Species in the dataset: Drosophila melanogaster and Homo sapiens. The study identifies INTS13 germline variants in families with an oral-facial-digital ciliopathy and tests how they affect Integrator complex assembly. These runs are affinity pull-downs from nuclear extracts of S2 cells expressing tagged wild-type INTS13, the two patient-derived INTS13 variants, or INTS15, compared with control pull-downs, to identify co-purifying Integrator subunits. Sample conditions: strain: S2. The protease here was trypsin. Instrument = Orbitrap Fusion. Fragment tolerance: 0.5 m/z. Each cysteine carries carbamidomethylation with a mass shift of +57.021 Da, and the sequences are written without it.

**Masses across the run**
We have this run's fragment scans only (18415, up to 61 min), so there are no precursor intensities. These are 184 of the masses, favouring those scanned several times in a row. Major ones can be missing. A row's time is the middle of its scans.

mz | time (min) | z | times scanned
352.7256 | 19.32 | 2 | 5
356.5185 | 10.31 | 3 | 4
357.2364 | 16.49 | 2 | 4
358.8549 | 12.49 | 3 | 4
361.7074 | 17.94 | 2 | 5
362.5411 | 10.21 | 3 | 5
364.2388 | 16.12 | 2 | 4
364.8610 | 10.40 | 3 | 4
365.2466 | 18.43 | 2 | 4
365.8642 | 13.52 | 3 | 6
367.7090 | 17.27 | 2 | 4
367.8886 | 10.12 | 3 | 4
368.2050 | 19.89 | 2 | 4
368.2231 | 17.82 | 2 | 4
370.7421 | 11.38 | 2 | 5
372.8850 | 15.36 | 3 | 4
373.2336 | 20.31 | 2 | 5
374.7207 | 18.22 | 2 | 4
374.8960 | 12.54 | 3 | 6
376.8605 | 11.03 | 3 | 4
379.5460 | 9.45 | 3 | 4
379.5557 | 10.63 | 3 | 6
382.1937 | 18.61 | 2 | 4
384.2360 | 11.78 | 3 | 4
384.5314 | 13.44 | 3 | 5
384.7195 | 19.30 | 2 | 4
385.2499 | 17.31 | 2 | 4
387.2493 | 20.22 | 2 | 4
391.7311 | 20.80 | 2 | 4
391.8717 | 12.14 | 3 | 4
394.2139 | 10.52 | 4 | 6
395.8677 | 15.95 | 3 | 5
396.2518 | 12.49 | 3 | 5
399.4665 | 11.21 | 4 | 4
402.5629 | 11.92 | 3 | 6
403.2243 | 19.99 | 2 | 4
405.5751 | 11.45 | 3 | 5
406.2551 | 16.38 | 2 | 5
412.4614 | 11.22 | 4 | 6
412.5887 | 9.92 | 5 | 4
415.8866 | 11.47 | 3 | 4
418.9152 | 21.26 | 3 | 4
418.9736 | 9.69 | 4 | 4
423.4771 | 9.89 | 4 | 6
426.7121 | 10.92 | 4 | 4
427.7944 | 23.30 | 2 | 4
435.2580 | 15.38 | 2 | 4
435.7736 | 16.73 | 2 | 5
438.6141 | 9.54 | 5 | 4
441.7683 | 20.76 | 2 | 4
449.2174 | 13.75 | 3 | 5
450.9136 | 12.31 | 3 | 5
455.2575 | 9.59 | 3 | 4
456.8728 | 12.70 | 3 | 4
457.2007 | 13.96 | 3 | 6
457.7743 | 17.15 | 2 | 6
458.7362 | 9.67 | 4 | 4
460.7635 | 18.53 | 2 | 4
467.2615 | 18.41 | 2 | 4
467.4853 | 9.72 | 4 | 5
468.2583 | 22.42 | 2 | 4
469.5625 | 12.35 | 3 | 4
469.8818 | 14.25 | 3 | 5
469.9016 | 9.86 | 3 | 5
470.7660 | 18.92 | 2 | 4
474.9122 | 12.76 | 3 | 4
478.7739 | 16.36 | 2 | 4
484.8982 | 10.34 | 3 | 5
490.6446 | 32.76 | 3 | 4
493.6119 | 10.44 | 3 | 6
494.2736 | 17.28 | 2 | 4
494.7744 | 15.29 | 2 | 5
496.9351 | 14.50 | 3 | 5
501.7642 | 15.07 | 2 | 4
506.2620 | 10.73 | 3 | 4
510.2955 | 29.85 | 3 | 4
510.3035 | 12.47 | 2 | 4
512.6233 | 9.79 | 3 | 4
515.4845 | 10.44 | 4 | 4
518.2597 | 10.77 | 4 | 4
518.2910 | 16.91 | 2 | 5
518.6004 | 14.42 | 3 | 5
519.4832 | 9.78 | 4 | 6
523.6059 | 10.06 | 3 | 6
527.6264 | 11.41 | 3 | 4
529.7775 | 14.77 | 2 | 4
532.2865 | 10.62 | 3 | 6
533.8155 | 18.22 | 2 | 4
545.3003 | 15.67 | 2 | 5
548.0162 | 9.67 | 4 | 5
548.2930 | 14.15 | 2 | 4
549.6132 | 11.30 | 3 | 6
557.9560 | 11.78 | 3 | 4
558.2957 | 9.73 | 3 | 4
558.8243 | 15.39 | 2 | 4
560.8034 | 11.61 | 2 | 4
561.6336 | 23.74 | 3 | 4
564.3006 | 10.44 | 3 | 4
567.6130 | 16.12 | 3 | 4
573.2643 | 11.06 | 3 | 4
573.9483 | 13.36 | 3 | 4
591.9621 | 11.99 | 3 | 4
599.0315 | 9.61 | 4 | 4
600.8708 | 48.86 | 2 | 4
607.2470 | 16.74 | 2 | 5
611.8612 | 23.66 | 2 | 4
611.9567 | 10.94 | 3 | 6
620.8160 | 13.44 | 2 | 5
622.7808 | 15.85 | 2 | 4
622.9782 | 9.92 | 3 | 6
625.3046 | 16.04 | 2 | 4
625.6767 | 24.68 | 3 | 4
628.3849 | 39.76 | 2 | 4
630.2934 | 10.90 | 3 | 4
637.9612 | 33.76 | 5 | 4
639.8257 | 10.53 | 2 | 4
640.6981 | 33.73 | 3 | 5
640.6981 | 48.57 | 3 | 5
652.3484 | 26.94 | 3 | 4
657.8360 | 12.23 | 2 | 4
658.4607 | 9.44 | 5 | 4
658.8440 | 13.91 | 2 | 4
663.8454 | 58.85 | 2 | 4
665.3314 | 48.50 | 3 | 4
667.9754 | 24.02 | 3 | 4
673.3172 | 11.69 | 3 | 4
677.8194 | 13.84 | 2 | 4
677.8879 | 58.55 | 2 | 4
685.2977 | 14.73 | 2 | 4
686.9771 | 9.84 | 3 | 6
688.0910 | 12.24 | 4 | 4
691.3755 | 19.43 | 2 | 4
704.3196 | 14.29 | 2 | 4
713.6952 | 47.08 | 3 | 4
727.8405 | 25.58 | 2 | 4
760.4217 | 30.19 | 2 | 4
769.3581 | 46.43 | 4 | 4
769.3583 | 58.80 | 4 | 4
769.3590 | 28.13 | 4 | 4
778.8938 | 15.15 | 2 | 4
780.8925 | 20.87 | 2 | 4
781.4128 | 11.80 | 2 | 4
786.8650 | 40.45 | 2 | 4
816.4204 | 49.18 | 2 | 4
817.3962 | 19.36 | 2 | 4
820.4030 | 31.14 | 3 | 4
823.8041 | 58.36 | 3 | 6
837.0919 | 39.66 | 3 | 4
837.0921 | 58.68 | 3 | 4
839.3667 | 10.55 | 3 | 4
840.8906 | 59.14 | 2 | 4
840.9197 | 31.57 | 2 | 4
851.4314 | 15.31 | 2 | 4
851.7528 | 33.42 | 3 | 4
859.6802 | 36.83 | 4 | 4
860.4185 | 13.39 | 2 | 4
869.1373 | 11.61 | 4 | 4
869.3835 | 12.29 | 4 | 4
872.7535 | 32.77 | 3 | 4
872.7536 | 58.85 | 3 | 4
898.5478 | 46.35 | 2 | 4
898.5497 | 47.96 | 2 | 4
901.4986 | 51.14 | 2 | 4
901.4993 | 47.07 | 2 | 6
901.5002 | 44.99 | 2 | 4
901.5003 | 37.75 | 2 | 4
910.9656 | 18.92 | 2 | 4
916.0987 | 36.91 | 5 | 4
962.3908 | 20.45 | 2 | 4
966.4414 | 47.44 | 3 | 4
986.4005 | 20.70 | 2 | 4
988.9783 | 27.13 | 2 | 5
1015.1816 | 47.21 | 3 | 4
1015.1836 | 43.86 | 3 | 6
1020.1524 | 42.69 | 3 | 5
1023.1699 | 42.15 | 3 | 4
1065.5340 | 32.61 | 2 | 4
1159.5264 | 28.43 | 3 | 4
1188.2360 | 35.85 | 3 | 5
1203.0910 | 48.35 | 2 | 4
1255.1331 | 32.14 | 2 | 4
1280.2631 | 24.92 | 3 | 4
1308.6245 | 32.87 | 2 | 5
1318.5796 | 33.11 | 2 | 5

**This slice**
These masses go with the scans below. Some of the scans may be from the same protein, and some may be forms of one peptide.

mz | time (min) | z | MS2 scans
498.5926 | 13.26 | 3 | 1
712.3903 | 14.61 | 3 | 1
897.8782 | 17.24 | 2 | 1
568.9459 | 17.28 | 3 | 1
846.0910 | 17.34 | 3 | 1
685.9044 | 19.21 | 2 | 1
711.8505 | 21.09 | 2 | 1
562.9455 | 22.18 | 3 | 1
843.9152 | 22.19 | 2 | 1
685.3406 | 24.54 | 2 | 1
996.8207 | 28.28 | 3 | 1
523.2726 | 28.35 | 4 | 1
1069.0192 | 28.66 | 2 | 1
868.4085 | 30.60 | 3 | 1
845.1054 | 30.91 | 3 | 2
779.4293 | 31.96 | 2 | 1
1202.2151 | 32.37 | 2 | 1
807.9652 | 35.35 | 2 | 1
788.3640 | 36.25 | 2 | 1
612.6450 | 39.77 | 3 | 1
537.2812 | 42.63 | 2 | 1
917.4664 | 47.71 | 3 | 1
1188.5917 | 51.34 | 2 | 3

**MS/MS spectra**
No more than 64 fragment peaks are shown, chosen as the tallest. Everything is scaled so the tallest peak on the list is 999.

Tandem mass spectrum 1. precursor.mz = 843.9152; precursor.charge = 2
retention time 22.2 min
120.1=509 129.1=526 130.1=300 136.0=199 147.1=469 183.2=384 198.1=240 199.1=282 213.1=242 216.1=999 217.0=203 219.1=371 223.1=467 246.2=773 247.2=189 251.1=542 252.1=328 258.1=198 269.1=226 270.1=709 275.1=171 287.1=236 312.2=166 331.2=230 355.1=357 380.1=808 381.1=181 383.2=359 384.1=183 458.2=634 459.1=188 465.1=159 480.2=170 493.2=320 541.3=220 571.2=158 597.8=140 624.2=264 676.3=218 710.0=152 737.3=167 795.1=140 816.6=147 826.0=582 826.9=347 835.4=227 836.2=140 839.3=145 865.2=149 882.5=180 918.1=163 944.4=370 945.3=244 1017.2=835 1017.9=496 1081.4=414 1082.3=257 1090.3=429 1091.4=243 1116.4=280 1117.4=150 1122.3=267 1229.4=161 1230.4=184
Interpretation: SYEILHDEELPDVK
Reliability: very strong, 99%
Not ruled out: none in contention
Fragment assignments: 129.1 y1-H2O, 136.0 imm(Y), 147.1 y1, 223.1 a2, 246.2 y2, 251.1 b2, 380.1 b3, 381.1 b3 iso1, 458.2 y4, 459.1 y4 iso1, 493.2 b4, 541.3 y9++, 571.2 y5, 597.8 y10++, 944.4 y8, 945.3 y8 iso1, 1081.4 y9, 1082.3 y9 iso1, 1116.4 b9, 1117.4 b9 iso1, 1229.4 b10

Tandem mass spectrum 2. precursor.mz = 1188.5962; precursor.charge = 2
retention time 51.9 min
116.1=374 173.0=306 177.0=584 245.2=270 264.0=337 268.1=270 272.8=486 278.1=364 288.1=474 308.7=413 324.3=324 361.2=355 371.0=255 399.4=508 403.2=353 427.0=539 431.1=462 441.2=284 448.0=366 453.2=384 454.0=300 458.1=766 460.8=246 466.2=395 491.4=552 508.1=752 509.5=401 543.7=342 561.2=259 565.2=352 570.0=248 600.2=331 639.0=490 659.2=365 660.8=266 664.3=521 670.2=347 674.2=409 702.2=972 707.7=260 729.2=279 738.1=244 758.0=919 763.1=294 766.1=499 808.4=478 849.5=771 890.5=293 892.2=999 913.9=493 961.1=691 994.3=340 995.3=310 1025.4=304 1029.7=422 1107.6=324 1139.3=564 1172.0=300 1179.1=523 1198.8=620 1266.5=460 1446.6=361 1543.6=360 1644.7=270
Interpretation: unassigned

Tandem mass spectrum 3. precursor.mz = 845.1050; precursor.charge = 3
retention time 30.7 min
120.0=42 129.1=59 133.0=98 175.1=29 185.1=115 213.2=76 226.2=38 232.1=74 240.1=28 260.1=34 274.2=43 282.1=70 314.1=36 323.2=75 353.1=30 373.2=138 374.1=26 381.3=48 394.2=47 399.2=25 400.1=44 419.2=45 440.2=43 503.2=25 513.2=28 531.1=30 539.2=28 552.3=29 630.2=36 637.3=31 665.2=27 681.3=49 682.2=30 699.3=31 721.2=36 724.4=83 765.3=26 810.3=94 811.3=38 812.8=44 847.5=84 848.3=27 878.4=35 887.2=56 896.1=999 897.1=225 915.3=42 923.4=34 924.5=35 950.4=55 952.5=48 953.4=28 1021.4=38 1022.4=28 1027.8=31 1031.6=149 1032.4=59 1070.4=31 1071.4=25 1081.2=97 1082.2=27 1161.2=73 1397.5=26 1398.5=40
Interpretation: VLCVSALPPKAPDDFIEETLYR
Reliability: very strong, 99%
Not ruled out: none in contention
Fragment assignments: 120.0 imm(F), 175.1 y1, 185.1 a2, 213.2 b2, 226.2 y3++, 373.2 b3, 374.1 b3 iso1, 552.3 y4, 630.2 b6, 681.3 y5, 699.3 y11++, 810.3 y6, 811.3 y6 iso1, 847.5 y14++, 896.1 y15++, 923.4 y7, 952.5 y16++, 1031.6 y18++, 1070.4 y8, 1071.4 y8 iso1, 1081.2 y19++, 1161.2 y20++, 1397.5 y11

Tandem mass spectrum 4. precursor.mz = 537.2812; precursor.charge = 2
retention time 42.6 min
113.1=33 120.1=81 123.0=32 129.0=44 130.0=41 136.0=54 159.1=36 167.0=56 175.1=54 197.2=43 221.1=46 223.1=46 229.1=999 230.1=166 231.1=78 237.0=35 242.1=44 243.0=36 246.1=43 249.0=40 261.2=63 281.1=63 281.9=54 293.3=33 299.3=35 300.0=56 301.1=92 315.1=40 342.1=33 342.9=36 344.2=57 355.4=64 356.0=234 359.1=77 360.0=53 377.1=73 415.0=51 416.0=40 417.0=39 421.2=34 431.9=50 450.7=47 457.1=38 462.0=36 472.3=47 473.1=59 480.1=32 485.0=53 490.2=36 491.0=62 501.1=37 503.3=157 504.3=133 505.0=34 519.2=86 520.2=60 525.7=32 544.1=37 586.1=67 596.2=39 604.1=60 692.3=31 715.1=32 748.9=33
Interpretation: DLLDNSIQR
Reliability: weak, 55%
Not ruled out: none in contention
Fragment assignments: 175.1 y1, 229.1 b2, 342.1 b3, 457.1 b4, 503.3 y4

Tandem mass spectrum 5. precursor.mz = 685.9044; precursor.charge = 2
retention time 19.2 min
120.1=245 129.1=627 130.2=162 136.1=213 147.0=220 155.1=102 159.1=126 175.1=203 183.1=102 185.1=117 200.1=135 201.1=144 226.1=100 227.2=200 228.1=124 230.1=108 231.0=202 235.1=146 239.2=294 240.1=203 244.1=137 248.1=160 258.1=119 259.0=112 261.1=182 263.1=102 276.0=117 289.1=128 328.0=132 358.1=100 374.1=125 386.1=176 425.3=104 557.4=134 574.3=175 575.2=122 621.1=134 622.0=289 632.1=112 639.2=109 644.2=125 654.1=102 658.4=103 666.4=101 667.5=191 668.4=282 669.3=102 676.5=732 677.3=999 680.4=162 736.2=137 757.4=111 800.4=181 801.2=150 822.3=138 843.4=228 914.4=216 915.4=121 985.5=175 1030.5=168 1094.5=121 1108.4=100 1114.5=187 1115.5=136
Interpretation: QKEAAGVISLLNK
Reliability: very strong, 99%
Not ruled out: none in contention
Fragment assignments: 129.1 y1-H2O or b2++, 147.0 y1, 244.1 y2-NH3, 261.1 y2, 358.1 a3, 374.1 y3, 386.1 b3, 574.3 y5, 622.0 y12++, 677.3 precursor-H2O++, 843.4 y8, 914.4 y9, 915.4 y9 iso1, 985.5 y10, 1114.5 y11, 1115.5 y11 iso1

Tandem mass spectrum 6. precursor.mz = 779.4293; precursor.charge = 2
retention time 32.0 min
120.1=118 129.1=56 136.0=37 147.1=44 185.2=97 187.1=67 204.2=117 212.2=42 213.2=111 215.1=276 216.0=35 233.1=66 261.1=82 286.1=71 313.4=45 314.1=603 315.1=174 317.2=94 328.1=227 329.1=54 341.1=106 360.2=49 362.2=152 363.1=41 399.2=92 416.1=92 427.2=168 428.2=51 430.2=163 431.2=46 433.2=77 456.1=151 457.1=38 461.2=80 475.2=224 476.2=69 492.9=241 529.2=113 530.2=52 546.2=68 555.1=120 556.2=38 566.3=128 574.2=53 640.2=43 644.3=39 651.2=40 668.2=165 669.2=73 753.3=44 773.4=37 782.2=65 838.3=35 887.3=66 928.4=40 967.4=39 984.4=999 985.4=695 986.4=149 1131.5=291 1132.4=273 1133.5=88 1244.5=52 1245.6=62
Interpretation: VDVLFPNEDVLLGK
Reliability: very strong, 99%
Not ruled out: none in contention
Fragment assignments: 120.1 imm(F), 129.1 y1-H2O, 147.1 y1, 204.2 y2, 215.1 b2, 286.1 a3, 314.1 b3, 317.2 y3, 399.2 a4, 427.2 b4, 428.2 b4 iso1, 430.2 y4, 431.2 y4 iso1, 492.9 y9++, 529.2 y5, 530.2 y5 iso1, 546.2 a5, 566.3 y10++, 574.2 b5, 644.3 y6, 773.4 y7, 887.3 y8, 967.4 y9-NH3, 984.4 y9, 985.4 y9 iso1, 1131.5 y10, 1244.5 y11

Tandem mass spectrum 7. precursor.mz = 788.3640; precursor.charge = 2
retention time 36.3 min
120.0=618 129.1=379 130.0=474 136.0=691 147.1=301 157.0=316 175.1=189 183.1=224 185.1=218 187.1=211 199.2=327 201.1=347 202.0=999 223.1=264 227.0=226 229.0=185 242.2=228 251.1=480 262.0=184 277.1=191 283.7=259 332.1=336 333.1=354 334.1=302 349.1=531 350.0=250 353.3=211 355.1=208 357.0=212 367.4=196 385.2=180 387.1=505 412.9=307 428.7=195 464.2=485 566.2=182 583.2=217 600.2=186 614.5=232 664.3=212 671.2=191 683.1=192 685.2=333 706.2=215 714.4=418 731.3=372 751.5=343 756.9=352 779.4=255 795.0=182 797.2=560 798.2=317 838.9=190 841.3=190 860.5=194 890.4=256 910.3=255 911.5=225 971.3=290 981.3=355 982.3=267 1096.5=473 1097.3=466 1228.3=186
Interpretation: SNFMDAISFVMGEK
Reliability: very strong, 99%
Not ruled out: none in contention
Fragment assignments: 120.0 imm(F), 129.1 y1-H2O, 147.1 y1, 185.1 b2-NH3, 202.0 b2, 332.1 b3-NH3, 333.1 y3, 349.1 b3, 464.2 y4, 614.5 y11++, 797.2 y7, 798.2 y7 iso1, 981.3 y9, 982.3 y9 iso1, 1096.5 y10

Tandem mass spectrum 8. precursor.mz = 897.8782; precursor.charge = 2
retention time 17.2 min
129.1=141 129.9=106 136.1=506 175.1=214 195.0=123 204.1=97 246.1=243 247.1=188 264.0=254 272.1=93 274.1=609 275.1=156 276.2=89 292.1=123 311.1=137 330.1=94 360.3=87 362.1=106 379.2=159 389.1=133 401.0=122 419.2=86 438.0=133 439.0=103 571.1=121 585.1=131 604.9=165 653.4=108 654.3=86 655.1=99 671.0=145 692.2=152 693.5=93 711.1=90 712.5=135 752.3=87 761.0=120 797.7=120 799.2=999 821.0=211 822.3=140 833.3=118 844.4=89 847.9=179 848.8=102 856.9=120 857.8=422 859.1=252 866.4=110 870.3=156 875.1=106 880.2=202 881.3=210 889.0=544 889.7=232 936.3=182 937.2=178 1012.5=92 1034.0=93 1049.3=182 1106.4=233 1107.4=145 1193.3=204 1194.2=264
Interpretation: QYYM[Oxidation]SGLDESSEDVR
Reliability: very strong, 99%
Not ruled out: none in contention
Fragment assignments: 136.1 imm(Y), 175.1 y1, 264.0 a2, 274.1 y2, 292.1 b2, 389.1 y3, 438.0 b3-NH3, 585.1 b4-NH3, 671.0 b5-H2O or y12++, 692.2 y6, 752.3 y13++, 859.1 b7, 889.0 precursor-H2O++, 936.3 y8, 1049.3 y9, 1106.4 y10, 1107.4 y10 iso1, 1193.3 y11

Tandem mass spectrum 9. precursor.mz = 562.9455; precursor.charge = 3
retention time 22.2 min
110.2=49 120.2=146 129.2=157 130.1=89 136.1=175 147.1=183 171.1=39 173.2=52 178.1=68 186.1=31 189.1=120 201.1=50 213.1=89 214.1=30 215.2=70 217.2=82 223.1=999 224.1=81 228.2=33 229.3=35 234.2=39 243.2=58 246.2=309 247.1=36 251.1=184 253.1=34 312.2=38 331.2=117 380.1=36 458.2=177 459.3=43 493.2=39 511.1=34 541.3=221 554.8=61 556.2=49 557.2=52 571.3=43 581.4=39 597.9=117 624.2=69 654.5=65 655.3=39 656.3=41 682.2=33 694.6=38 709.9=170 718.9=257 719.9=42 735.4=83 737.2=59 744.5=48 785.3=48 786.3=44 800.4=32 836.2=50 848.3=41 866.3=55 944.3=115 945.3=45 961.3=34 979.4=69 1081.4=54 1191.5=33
The same neutral mass as scan 1, at another charge and at about the same time. Shared peaks include scan 1's b4, y1, y2, y4, y5, y8, y9++ and y10++.
Interpretation: SYEILHDEELPDVK
Reliability: very strong, 99%
Not ruled out: none in contention
Fragment assignments: 129.2 y1-H2O, 136.1 imm(Y), 147.1 y1, 223.1 a2, 228.2 y2-H2O, 246.2 y2, 251.1 b2, 380.1 b3, 458.2 y4, 459.3 y4 iso1, 493.2 b4, 541.3 y9++, 571.3 y5, 597.9 y10++, 654.5 y11++, 709.9 y12-H2O++, 718.9 y12++, 800.4 y13++, 944.3 y8, 945.3 y8 iso1

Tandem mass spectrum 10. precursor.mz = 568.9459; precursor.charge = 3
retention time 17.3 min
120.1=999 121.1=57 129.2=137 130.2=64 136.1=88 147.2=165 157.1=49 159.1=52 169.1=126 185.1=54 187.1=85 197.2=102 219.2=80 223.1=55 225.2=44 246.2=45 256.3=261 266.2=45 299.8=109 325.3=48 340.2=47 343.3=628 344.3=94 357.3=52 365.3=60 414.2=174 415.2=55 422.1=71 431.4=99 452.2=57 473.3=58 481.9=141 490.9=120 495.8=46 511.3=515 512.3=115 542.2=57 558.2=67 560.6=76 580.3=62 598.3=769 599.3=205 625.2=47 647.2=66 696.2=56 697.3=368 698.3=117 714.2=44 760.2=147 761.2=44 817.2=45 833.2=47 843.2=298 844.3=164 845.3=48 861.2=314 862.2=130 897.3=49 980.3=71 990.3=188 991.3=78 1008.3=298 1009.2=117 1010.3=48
Interpretation: FASHDSDTFVSPAPVK
Reliability: very strong, 99%
Not ruled out: none in contention
Fragment assignments: 120.1 imm(F), 129.2 y1-H2O, 147.2 y1, 219.2 b2, 246.2 y2, 256.3 y5++, 299.8 y6++, 343.3 y3, 414.2 y4, 415.2 y4 iso1, 431.4 b8++, 473.3 y9++, 511.3 y5, 512.3 y5 iso1, 558.2 b5, 580.3 y6-H2O, 598.3 y6, 599.3 y6 iso1, 697.3 y7, 698.3 y7 iso1, 760.2 b7, 761.2 b7 iso1, 843.2 b8-H2O, 844.3 b8-H2O iso1, 861.2 b8, 862.2 b8 iso1, 990.3 b9-H2O, 991.3 b9-H2O iso1, 1008.3 b9, 1009.2 b9 iso1

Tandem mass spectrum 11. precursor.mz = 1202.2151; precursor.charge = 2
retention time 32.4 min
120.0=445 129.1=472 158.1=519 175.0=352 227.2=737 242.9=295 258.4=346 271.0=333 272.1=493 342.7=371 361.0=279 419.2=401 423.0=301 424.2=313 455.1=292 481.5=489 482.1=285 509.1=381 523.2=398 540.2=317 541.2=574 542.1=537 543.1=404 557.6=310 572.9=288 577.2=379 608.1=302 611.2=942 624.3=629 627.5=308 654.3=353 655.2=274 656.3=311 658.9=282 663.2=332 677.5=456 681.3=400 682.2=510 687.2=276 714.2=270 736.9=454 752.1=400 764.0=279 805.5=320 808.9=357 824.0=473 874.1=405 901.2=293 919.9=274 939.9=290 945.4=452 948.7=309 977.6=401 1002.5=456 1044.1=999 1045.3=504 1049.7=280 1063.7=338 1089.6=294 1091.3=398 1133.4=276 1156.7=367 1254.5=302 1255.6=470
Interpretation: no reliable match

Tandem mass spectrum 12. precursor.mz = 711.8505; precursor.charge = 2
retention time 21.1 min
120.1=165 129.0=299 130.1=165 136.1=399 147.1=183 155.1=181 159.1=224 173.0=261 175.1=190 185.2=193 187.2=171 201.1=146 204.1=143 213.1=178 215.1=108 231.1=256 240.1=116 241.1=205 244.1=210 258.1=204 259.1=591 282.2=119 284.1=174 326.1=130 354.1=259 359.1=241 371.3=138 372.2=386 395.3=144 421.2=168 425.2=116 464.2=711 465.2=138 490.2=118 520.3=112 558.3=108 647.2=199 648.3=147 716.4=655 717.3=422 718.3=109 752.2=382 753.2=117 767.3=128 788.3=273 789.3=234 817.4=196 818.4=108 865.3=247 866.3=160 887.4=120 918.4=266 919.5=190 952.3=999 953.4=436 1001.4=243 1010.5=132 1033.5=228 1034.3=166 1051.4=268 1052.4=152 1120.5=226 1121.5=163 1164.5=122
Interpretation: EELVSICQPYGK
Reliability: very strong, 99%
Not ruled out: none in contention
Fragment assignments: 129.0 y1-H2O, 136.1 imm(Y), 147.1 y1, 204.1 y2, 241.1 b2-H2O, 259.1 b2, 354.1 b3-H2O, 372.2 b3, 464.2 y4, 465.2 y4 iso1, 558.3 b5, 647.2 y11++, 752.2 y6, 753.2 y6 iso1, 865.3 y7, 866.3 y7 iso1, 952.3 y8, 953.4 y8 iso1, 1033.5 y9-H2O, 1034.3 y9-H2O iso1, 1051.4 y9, 1052.4 y9 iso1, 1164.5 y10

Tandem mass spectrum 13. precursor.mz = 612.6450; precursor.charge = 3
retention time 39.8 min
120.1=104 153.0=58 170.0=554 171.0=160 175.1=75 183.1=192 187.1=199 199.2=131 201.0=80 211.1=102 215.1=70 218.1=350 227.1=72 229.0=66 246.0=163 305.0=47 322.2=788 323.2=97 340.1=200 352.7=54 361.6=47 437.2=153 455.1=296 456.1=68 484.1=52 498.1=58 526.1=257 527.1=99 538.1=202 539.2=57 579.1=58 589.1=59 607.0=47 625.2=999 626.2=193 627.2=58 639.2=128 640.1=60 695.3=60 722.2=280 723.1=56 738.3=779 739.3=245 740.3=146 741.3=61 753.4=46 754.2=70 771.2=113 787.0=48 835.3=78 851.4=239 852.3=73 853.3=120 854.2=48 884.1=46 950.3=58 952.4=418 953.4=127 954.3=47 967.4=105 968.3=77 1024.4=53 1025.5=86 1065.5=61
Interpretation: NMPLEDAITLISTDFR
Reliability: very strong, 99%
Not ruled out: none in contention
Fragment assignments: 120.1 imm(F), 175.1 y1, 218.1 a2, 229.0 b2-NH3, 246.0 b2, 305.0 y2-NH3, 322.2 y2, 437.2 y3, 538.1 y4, 539.2 y4 iso1, 625.2 y5, 738.3 y6, 739.3 y6 iso1, 754.2 b7-NH3, 771.2 b7, 851.4 y7, 852.3 y7 iso1, 952.4 y8, 953.4 y8 iso1, 967.4 b9-H2O, 968.3 b9-H2O iso1, 1065.5 y9

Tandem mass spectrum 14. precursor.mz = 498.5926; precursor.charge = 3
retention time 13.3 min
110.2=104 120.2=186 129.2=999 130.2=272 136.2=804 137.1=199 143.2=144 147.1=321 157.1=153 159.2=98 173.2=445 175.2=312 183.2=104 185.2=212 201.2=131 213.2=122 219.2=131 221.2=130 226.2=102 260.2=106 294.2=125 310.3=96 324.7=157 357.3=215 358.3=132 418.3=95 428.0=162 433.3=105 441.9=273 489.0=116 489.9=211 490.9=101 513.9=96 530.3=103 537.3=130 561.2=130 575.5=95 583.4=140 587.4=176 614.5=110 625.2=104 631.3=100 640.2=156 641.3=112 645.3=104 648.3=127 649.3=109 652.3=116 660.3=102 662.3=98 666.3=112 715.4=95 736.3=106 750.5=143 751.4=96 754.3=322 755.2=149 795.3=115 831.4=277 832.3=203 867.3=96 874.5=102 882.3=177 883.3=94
Interpretation: RHPQEMQGLLER
Reliability: very strong, 99%
Not ruled out: none in contention
Fragment assignments: 110.2 imm(H), 129.2 a1, 157.1 y1-H2O, 175.2 y1, 260.2 b4++, 294.2 b2, 324.7 b5++, 530.3 y4, 587.4 y5, 631.3 b5-NH3, 648.3 b5, 660.3 b11++ or y11-H2O++, 715.4 y6

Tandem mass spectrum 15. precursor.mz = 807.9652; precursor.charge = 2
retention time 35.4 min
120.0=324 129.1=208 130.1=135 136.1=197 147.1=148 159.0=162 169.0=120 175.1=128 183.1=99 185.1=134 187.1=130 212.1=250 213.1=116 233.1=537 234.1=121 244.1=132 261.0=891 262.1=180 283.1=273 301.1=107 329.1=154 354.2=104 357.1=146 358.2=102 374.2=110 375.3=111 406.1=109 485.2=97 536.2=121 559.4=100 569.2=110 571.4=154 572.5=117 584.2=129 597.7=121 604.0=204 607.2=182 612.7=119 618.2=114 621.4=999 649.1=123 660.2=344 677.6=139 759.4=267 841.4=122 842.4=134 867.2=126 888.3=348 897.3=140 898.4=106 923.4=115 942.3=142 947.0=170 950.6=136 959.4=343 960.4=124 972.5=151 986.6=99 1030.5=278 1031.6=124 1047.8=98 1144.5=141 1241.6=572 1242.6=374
Interpretation: FLIPNAAEVTALISR
Reliability: very strong, 99%
Not ruled out: none in contention
Fragment assignments: 175.1 y1, 233.1 a2, 261.0 b2, 357.1 y3-H2O or b3-NH3, 374.2 b3, 559.4 y5, 621.4 y12++, 660.2 y6, 759.4 y7, 888.3 y8, 959.4 y9, 960.4 y9 iso1, 1030.5 y10, 1031.6 y10 iso1, 1144.5 y11, 1241.6 y12, 1242.6 y12 iso1

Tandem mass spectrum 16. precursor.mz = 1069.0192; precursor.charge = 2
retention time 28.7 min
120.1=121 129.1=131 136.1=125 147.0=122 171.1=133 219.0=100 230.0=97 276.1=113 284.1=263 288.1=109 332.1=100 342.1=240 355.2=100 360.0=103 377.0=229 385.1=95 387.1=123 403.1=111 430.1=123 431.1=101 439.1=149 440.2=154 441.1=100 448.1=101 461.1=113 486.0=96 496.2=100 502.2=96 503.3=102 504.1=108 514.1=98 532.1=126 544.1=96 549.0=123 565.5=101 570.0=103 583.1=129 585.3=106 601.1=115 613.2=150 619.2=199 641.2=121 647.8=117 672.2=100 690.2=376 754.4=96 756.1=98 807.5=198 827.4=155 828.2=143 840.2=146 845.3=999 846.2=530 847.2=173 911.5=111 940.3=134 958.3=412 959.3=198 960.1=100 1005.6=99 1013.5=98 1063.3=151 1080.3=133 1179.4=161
Interpretation: AVLFATGNALVCETPEDAMK
Reliability: strong, 90%
Not ruled out: none in contention
Fragment assignments: 120.1 imm(F), 129.1 y1-H2O, 147.0 y1, 171.1 b2, 284.1 b3, 332.1 y3-NH3, 403.1 a4, 502.2 b5, 585.3 b6-H2O, 672.2 y6-H2O, 690.2 y6, 827.4 b9-H2O, 845.3 b9, 846.2 b9 iso1, 958.3 b10, 959.3 b10 iso1, 1063.3 y9-NH3, 1080.3 y9, 1179.4 y10

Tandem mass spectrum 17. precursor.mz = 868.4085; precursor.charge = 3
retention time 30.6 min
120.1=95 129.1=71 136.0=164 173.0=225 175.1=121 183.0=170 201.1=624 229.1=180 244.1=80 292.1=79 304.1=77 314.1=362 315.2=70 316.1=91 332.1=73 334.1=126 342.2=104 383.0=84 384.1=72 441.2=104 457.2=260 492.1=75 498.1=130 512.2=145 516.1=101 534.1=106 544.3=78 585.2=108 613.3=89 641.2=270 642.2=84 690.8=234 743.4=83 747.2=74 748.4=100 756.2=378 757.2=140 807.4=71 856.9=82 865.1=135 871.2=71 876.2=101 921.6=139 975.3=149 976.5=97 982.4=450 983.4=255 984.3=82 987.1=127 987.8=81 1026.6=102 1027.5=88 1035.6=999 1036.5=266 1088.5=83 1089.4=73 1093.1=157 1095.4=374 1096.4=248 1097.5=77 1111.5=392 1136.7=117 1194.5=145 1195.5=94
Interpretation: EAMSDPMLDQYQVILLDEAHER
Reliability: very strong, 99%
Not ruled out: none in contention
Fragment assignments: 136.0 imm(Y), 173.0 a2, 175.1 y1, 183.0 b2-H2O, 201.1 b2, 304.1 y2, 314.1 b3-H2O, 332.1 b3, 441.2 y3, 492.1 y8++, 512.2 y4, 516.1 b5-H2O, 534.1 b5, 641.2 y5, 642.2 y5 iso1, 690.8 y17+++, 743.4 y12++, 756.2 y6, 757.2 y6 iso1, 807.4 y13++, 865.1 y14++, 921.6 y15++, 982.4 y8, 983.4 y8 iso1, 987.1 y16++, 1035.6 y17++, 1093.1 y18++, 1095.4 y9, 1096.4 y9 iso1, 1136.7 y19++, 1194.5 y10, 1195.5 y10 iso1

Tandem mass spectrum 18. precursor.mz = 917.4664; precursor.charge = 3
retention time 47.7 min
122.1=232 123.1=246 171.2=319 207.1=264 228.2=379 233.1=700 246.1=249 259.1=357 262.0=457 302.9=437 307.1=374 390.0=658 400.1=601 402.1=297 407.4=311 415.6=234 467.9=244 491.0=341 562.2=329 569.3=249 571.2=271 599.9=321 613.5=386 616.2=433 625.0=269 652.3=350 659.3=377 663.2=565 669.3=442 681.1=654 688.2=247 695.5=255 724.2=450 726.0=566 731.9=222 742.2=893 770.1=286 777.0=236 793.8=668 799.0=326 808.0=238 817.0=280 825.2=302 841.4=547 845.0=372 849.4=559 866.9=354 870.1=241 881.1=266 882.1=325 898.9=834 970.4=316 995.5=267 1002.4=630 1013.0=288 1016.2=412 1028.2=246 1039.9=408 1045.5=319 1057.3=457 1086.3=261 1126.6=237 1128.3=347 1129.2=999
Interpretation: no peptide assigned

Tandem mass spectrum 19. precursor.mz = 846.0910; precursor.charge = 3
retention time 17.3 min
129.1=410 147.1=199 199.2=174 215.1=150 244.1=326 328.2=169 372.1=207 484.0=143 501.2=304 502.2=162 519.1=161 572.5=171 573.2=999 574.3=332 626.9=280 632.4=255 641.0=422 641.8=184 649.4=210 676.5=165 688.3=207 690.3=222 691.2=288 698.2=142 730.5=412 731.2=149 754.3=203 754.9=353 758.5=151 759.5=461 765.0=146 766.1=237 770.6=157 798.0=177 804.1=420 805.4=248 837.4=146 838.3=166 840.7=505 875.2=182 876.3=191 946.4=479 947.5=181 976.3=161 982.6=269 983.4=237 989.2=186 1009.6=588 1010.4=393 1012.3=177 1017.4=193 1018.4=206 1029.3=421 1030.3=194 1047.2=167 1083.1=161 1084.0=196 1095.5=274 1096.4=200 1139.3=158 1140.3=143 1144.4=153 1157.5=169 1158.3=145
Interpretation: KDKFPNYLHHVQPEDDPLSTR
Reliability: very strong, 99%
Not ruled out: none in contention
Fragment assignments: 244.1 b2, 372.1 b3, 501.2 b4-H2O, 519.1 b4, 572.5 b9++, 573.2 y5, 574.3 y5 iso1, 641.0 b10++, 688.3 y6, 690.3 b11++, 730.5 b6, 754.3 b12++, 766.1 y13++, 876.3 b7-NH3, 982.6 b16++, 1009.6 y17++, 1012.3 y9-NH3, 1029.3 y9, 1030.3 y9 iso1, 1083.1 y18++, 1157.5 y10

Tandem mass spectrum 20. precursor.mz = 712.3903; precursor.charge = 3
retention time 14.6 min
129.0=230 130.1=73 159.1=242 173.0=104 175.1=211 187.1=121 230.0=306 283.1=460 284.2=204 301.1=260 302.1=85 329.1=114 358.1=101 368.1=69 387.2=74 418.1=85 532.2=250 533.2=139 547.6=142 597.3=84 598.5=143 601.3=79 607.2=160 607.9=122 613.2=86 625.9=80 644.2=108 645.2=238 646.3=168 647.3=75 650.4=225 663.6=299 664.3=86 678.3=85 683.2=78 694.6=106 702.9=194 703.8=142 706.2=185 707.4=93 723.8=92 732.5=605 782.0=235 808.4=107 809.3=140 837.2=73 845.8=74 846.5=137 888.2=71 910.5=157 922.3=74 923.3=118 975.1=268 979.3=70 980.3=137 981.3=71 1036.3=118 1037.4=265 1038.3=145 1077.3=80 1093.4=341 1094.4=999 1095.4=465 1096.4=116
Interpretation: SVEEQVHLTASTPLRPSKR
Reliability: very strong, 99%
Not ruled out: none in contention
Fragment assignments: 159.1 a2, 175.1 y1, 187.1 b2, 664.3 y12++, 732.5 y13++, 782.0 y14++, 809.3 b7, 837.2 y15-H2O++, 846.5 y15++, 910.5 y16++, 922.3 b8, 975.1 y17++, 1094.4 b10, 1095.4 b10 iso1

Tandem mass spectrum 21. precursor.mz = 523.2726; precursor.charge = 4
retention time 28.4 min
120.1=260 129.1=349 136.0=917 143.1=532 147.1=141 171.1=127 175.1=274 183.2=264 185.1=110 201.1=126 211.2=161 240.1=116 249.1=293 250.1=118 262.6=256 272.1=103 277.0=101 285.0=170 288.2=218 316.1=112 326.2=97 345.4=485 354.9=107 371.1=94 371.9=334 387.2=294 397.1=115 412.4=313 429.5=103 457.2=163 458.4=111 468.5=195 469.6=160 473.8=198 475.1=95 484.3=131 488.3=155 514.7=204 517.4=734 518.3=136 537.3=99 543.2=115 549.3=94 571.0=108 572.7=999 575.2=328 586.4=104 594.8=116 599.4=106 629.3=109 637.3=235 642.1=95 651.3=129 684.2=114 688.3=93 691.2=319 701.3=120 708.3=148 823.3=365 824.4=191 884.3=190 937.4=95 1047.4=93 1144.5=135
Interpretation: YLEHLDDGNPLDALHVLR
Reliability: very strong, 99%
Not ruled out: none in contention
Fragment assignments: 136.0 imm(Y), 175.1 y1, 249.1 a2, 262.6 y4++, 272.1 b4++, 277.0 b2, 288.2 y2, 345.4 y9+++, 354.9 y6++, 387.2 y3, 412.4 y7++, 517.4 y9++, 543.2 b4, 637.3 y5, 708.3 y6, 823.3 y7, 824.4 y7 iso1

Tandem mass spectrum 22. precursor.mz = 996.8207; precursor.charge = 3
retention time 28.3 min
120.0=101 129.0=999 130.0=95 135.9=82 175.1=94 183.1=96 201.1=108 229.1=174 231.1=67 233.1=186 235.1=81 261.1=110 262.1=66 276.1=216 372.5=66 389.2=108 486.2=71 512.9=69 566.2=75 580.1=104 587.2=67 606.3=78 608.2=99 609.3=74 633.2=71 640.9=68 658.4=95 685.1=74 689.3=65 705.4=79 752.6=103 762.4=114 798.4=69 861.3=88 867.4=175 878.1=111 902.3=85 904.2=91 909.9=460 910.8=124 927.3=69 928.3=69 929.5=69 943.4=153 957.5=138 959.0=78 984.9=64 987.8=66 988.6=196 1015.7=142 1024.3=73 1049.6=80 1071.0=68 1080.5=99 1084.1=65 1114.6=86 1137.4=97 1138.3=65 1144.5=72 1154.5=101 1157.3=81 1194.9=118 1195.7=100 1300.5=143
Interpretation: IFKPITEEDINNYEKEYVESELER with an M+1 precursor
Reliability: weak, 55%
Not ruled out: IFKPITEEDIN[Deamidated]NYEKEYVESELER (very weak, 25%)
Fragment assignments (best match): 120.0 imm(F), 135.9 imm(Y), 175.1 y1, 233.1 a2, 261.1 b2, 389.2 b3, 486.2 b4, 512.9 y8++, 633.2 y5, 762.4 y6, 861.3 y7, 909.9 y22+++, 959.0 y23+++, 1015.7 y16++, 1024.3 y8, 1071.0 y17-H2O++, 1144.5 y18++, 1194.9 y19++, 1300.5 b11 or y21++

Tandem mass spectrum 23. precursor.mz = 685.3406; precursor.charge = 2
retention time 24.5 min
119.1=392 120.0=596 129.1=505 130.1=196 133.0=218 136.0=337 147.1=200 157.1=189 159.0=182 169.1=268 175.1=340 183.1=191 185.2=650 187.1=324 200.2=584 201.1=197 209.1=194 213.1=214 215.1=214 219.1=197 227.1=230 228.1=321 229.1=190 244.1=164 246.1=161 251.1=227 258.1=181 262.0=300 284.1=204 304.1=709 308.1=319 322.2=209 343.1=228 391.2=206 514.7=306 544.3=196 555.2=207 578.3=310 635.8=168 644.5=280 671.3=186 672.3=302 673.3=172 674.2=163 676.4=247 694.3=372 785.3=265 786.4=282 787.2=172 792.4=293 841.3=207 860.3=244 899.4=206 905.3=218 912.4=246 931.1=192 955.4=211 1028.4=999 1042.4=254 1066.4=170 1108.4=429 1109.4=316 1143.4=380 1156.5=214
Interpretation: VDLSNFFKDER
Reliability: very strong, 99%
Not ruled out: none in contention
Fragment assignments: 120.0 imm(F), 157.1 y1-H2O, 175.1 y1, 187.1 a2, 215.1 b2, 304.1 y2, 578.3 y9++, 635.8 y10++, 694.3 y5, 841.3 y6, 955.4 y7, 1042.4 y8, 1066.4 b9

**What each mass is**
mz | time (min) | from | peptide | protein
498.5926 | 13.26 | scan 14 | RHPQEMQGLLER | Neos
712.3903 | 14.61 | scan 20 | SVEEQVHLTASTPLRPSKR | coil
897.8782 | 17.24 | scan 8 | QYYM[Oxidation]SGLDESSEDVR | coil
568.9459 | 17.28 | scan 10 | FASHDSDTFVSPAPVK | coil
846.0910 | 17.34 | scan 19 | KDKFPNYLHHVQPEDDPLSTR | nito
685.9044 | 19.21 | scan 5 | QKEAAGVISLLNK | nito
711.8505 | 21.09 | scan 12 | EELVSICQPYGK | Neos
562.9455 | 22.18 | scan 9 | SYEILHDEELPDVK | coil
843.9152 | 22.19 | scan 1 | SYEILHDEELPDVK | coil
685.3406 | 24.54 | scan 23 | VDLSNFFKDER | coil
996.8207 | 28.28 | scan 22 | IFKPITEEDINNYEKEYVESELER with an M+1 precursor (uncertain) | CG6693, if the peptide is right
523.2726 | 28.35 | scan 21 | YLEHLDDGNPLDALHVLR | CG7611
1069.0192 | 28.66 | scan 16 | AVLFATGNALVCETPEDAMK | SMC1
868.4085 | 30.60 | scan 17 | EAMSDPMLDQYQVILLDEAHER | Dhx15
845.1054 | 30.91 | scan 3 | VLCVSALPPKAPDDFIEETLYR | nito
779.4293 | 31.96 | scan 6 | VDVLFPNEDVLLGK | Neos
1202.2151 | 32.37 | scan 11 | unlabelled | -
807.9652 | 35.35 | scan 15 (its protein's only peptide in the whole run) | FLIPNAAEVTALISR | TBC1D23 (rests on one peptide)
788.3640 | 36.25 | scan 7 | SNFMDAISFVMGEK | SMC1
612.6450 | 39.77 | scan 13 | NMPLEDAITLISTDFR | Neos
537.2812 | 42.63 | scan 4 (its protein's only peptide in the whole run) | DLLDNSIQR (uncertain) | Girdin, if the peptide is right (rests on one peptide)
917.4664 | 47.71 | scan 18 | unlabelled | -
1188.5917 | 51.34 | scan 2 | unlabelled | -

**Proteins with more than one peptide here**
- Scans 1, 8, 9, 10, 20 and 23: 5 peptides of Coilin (coil, A1Z7A8). These scans cover residues 8-18, 78-93, 102-120, 365-378 and 600-614 of its 634 residues.
- Scans 3, 5 and 19: 3 peptides of RNA-binding protein spenito (nito, Q7KMJ6). These scans cover residues 100-121, 294-314 and 733-745 of its 793 residues.
- Scans 6, 12, 13 and 14: 4 peptides of HL05936p (Neos, Q7KLX0). These scans cover residues 45-56, 170-183, 223-238 and 260-271 of its 383 residues.
- Scans 7 and 16: 2 peptides of Structural maintenance of chromosomes protein (SMC1, Q9VCD8). These scans cover residues 62-75 and 633-652 of its 1238 residues.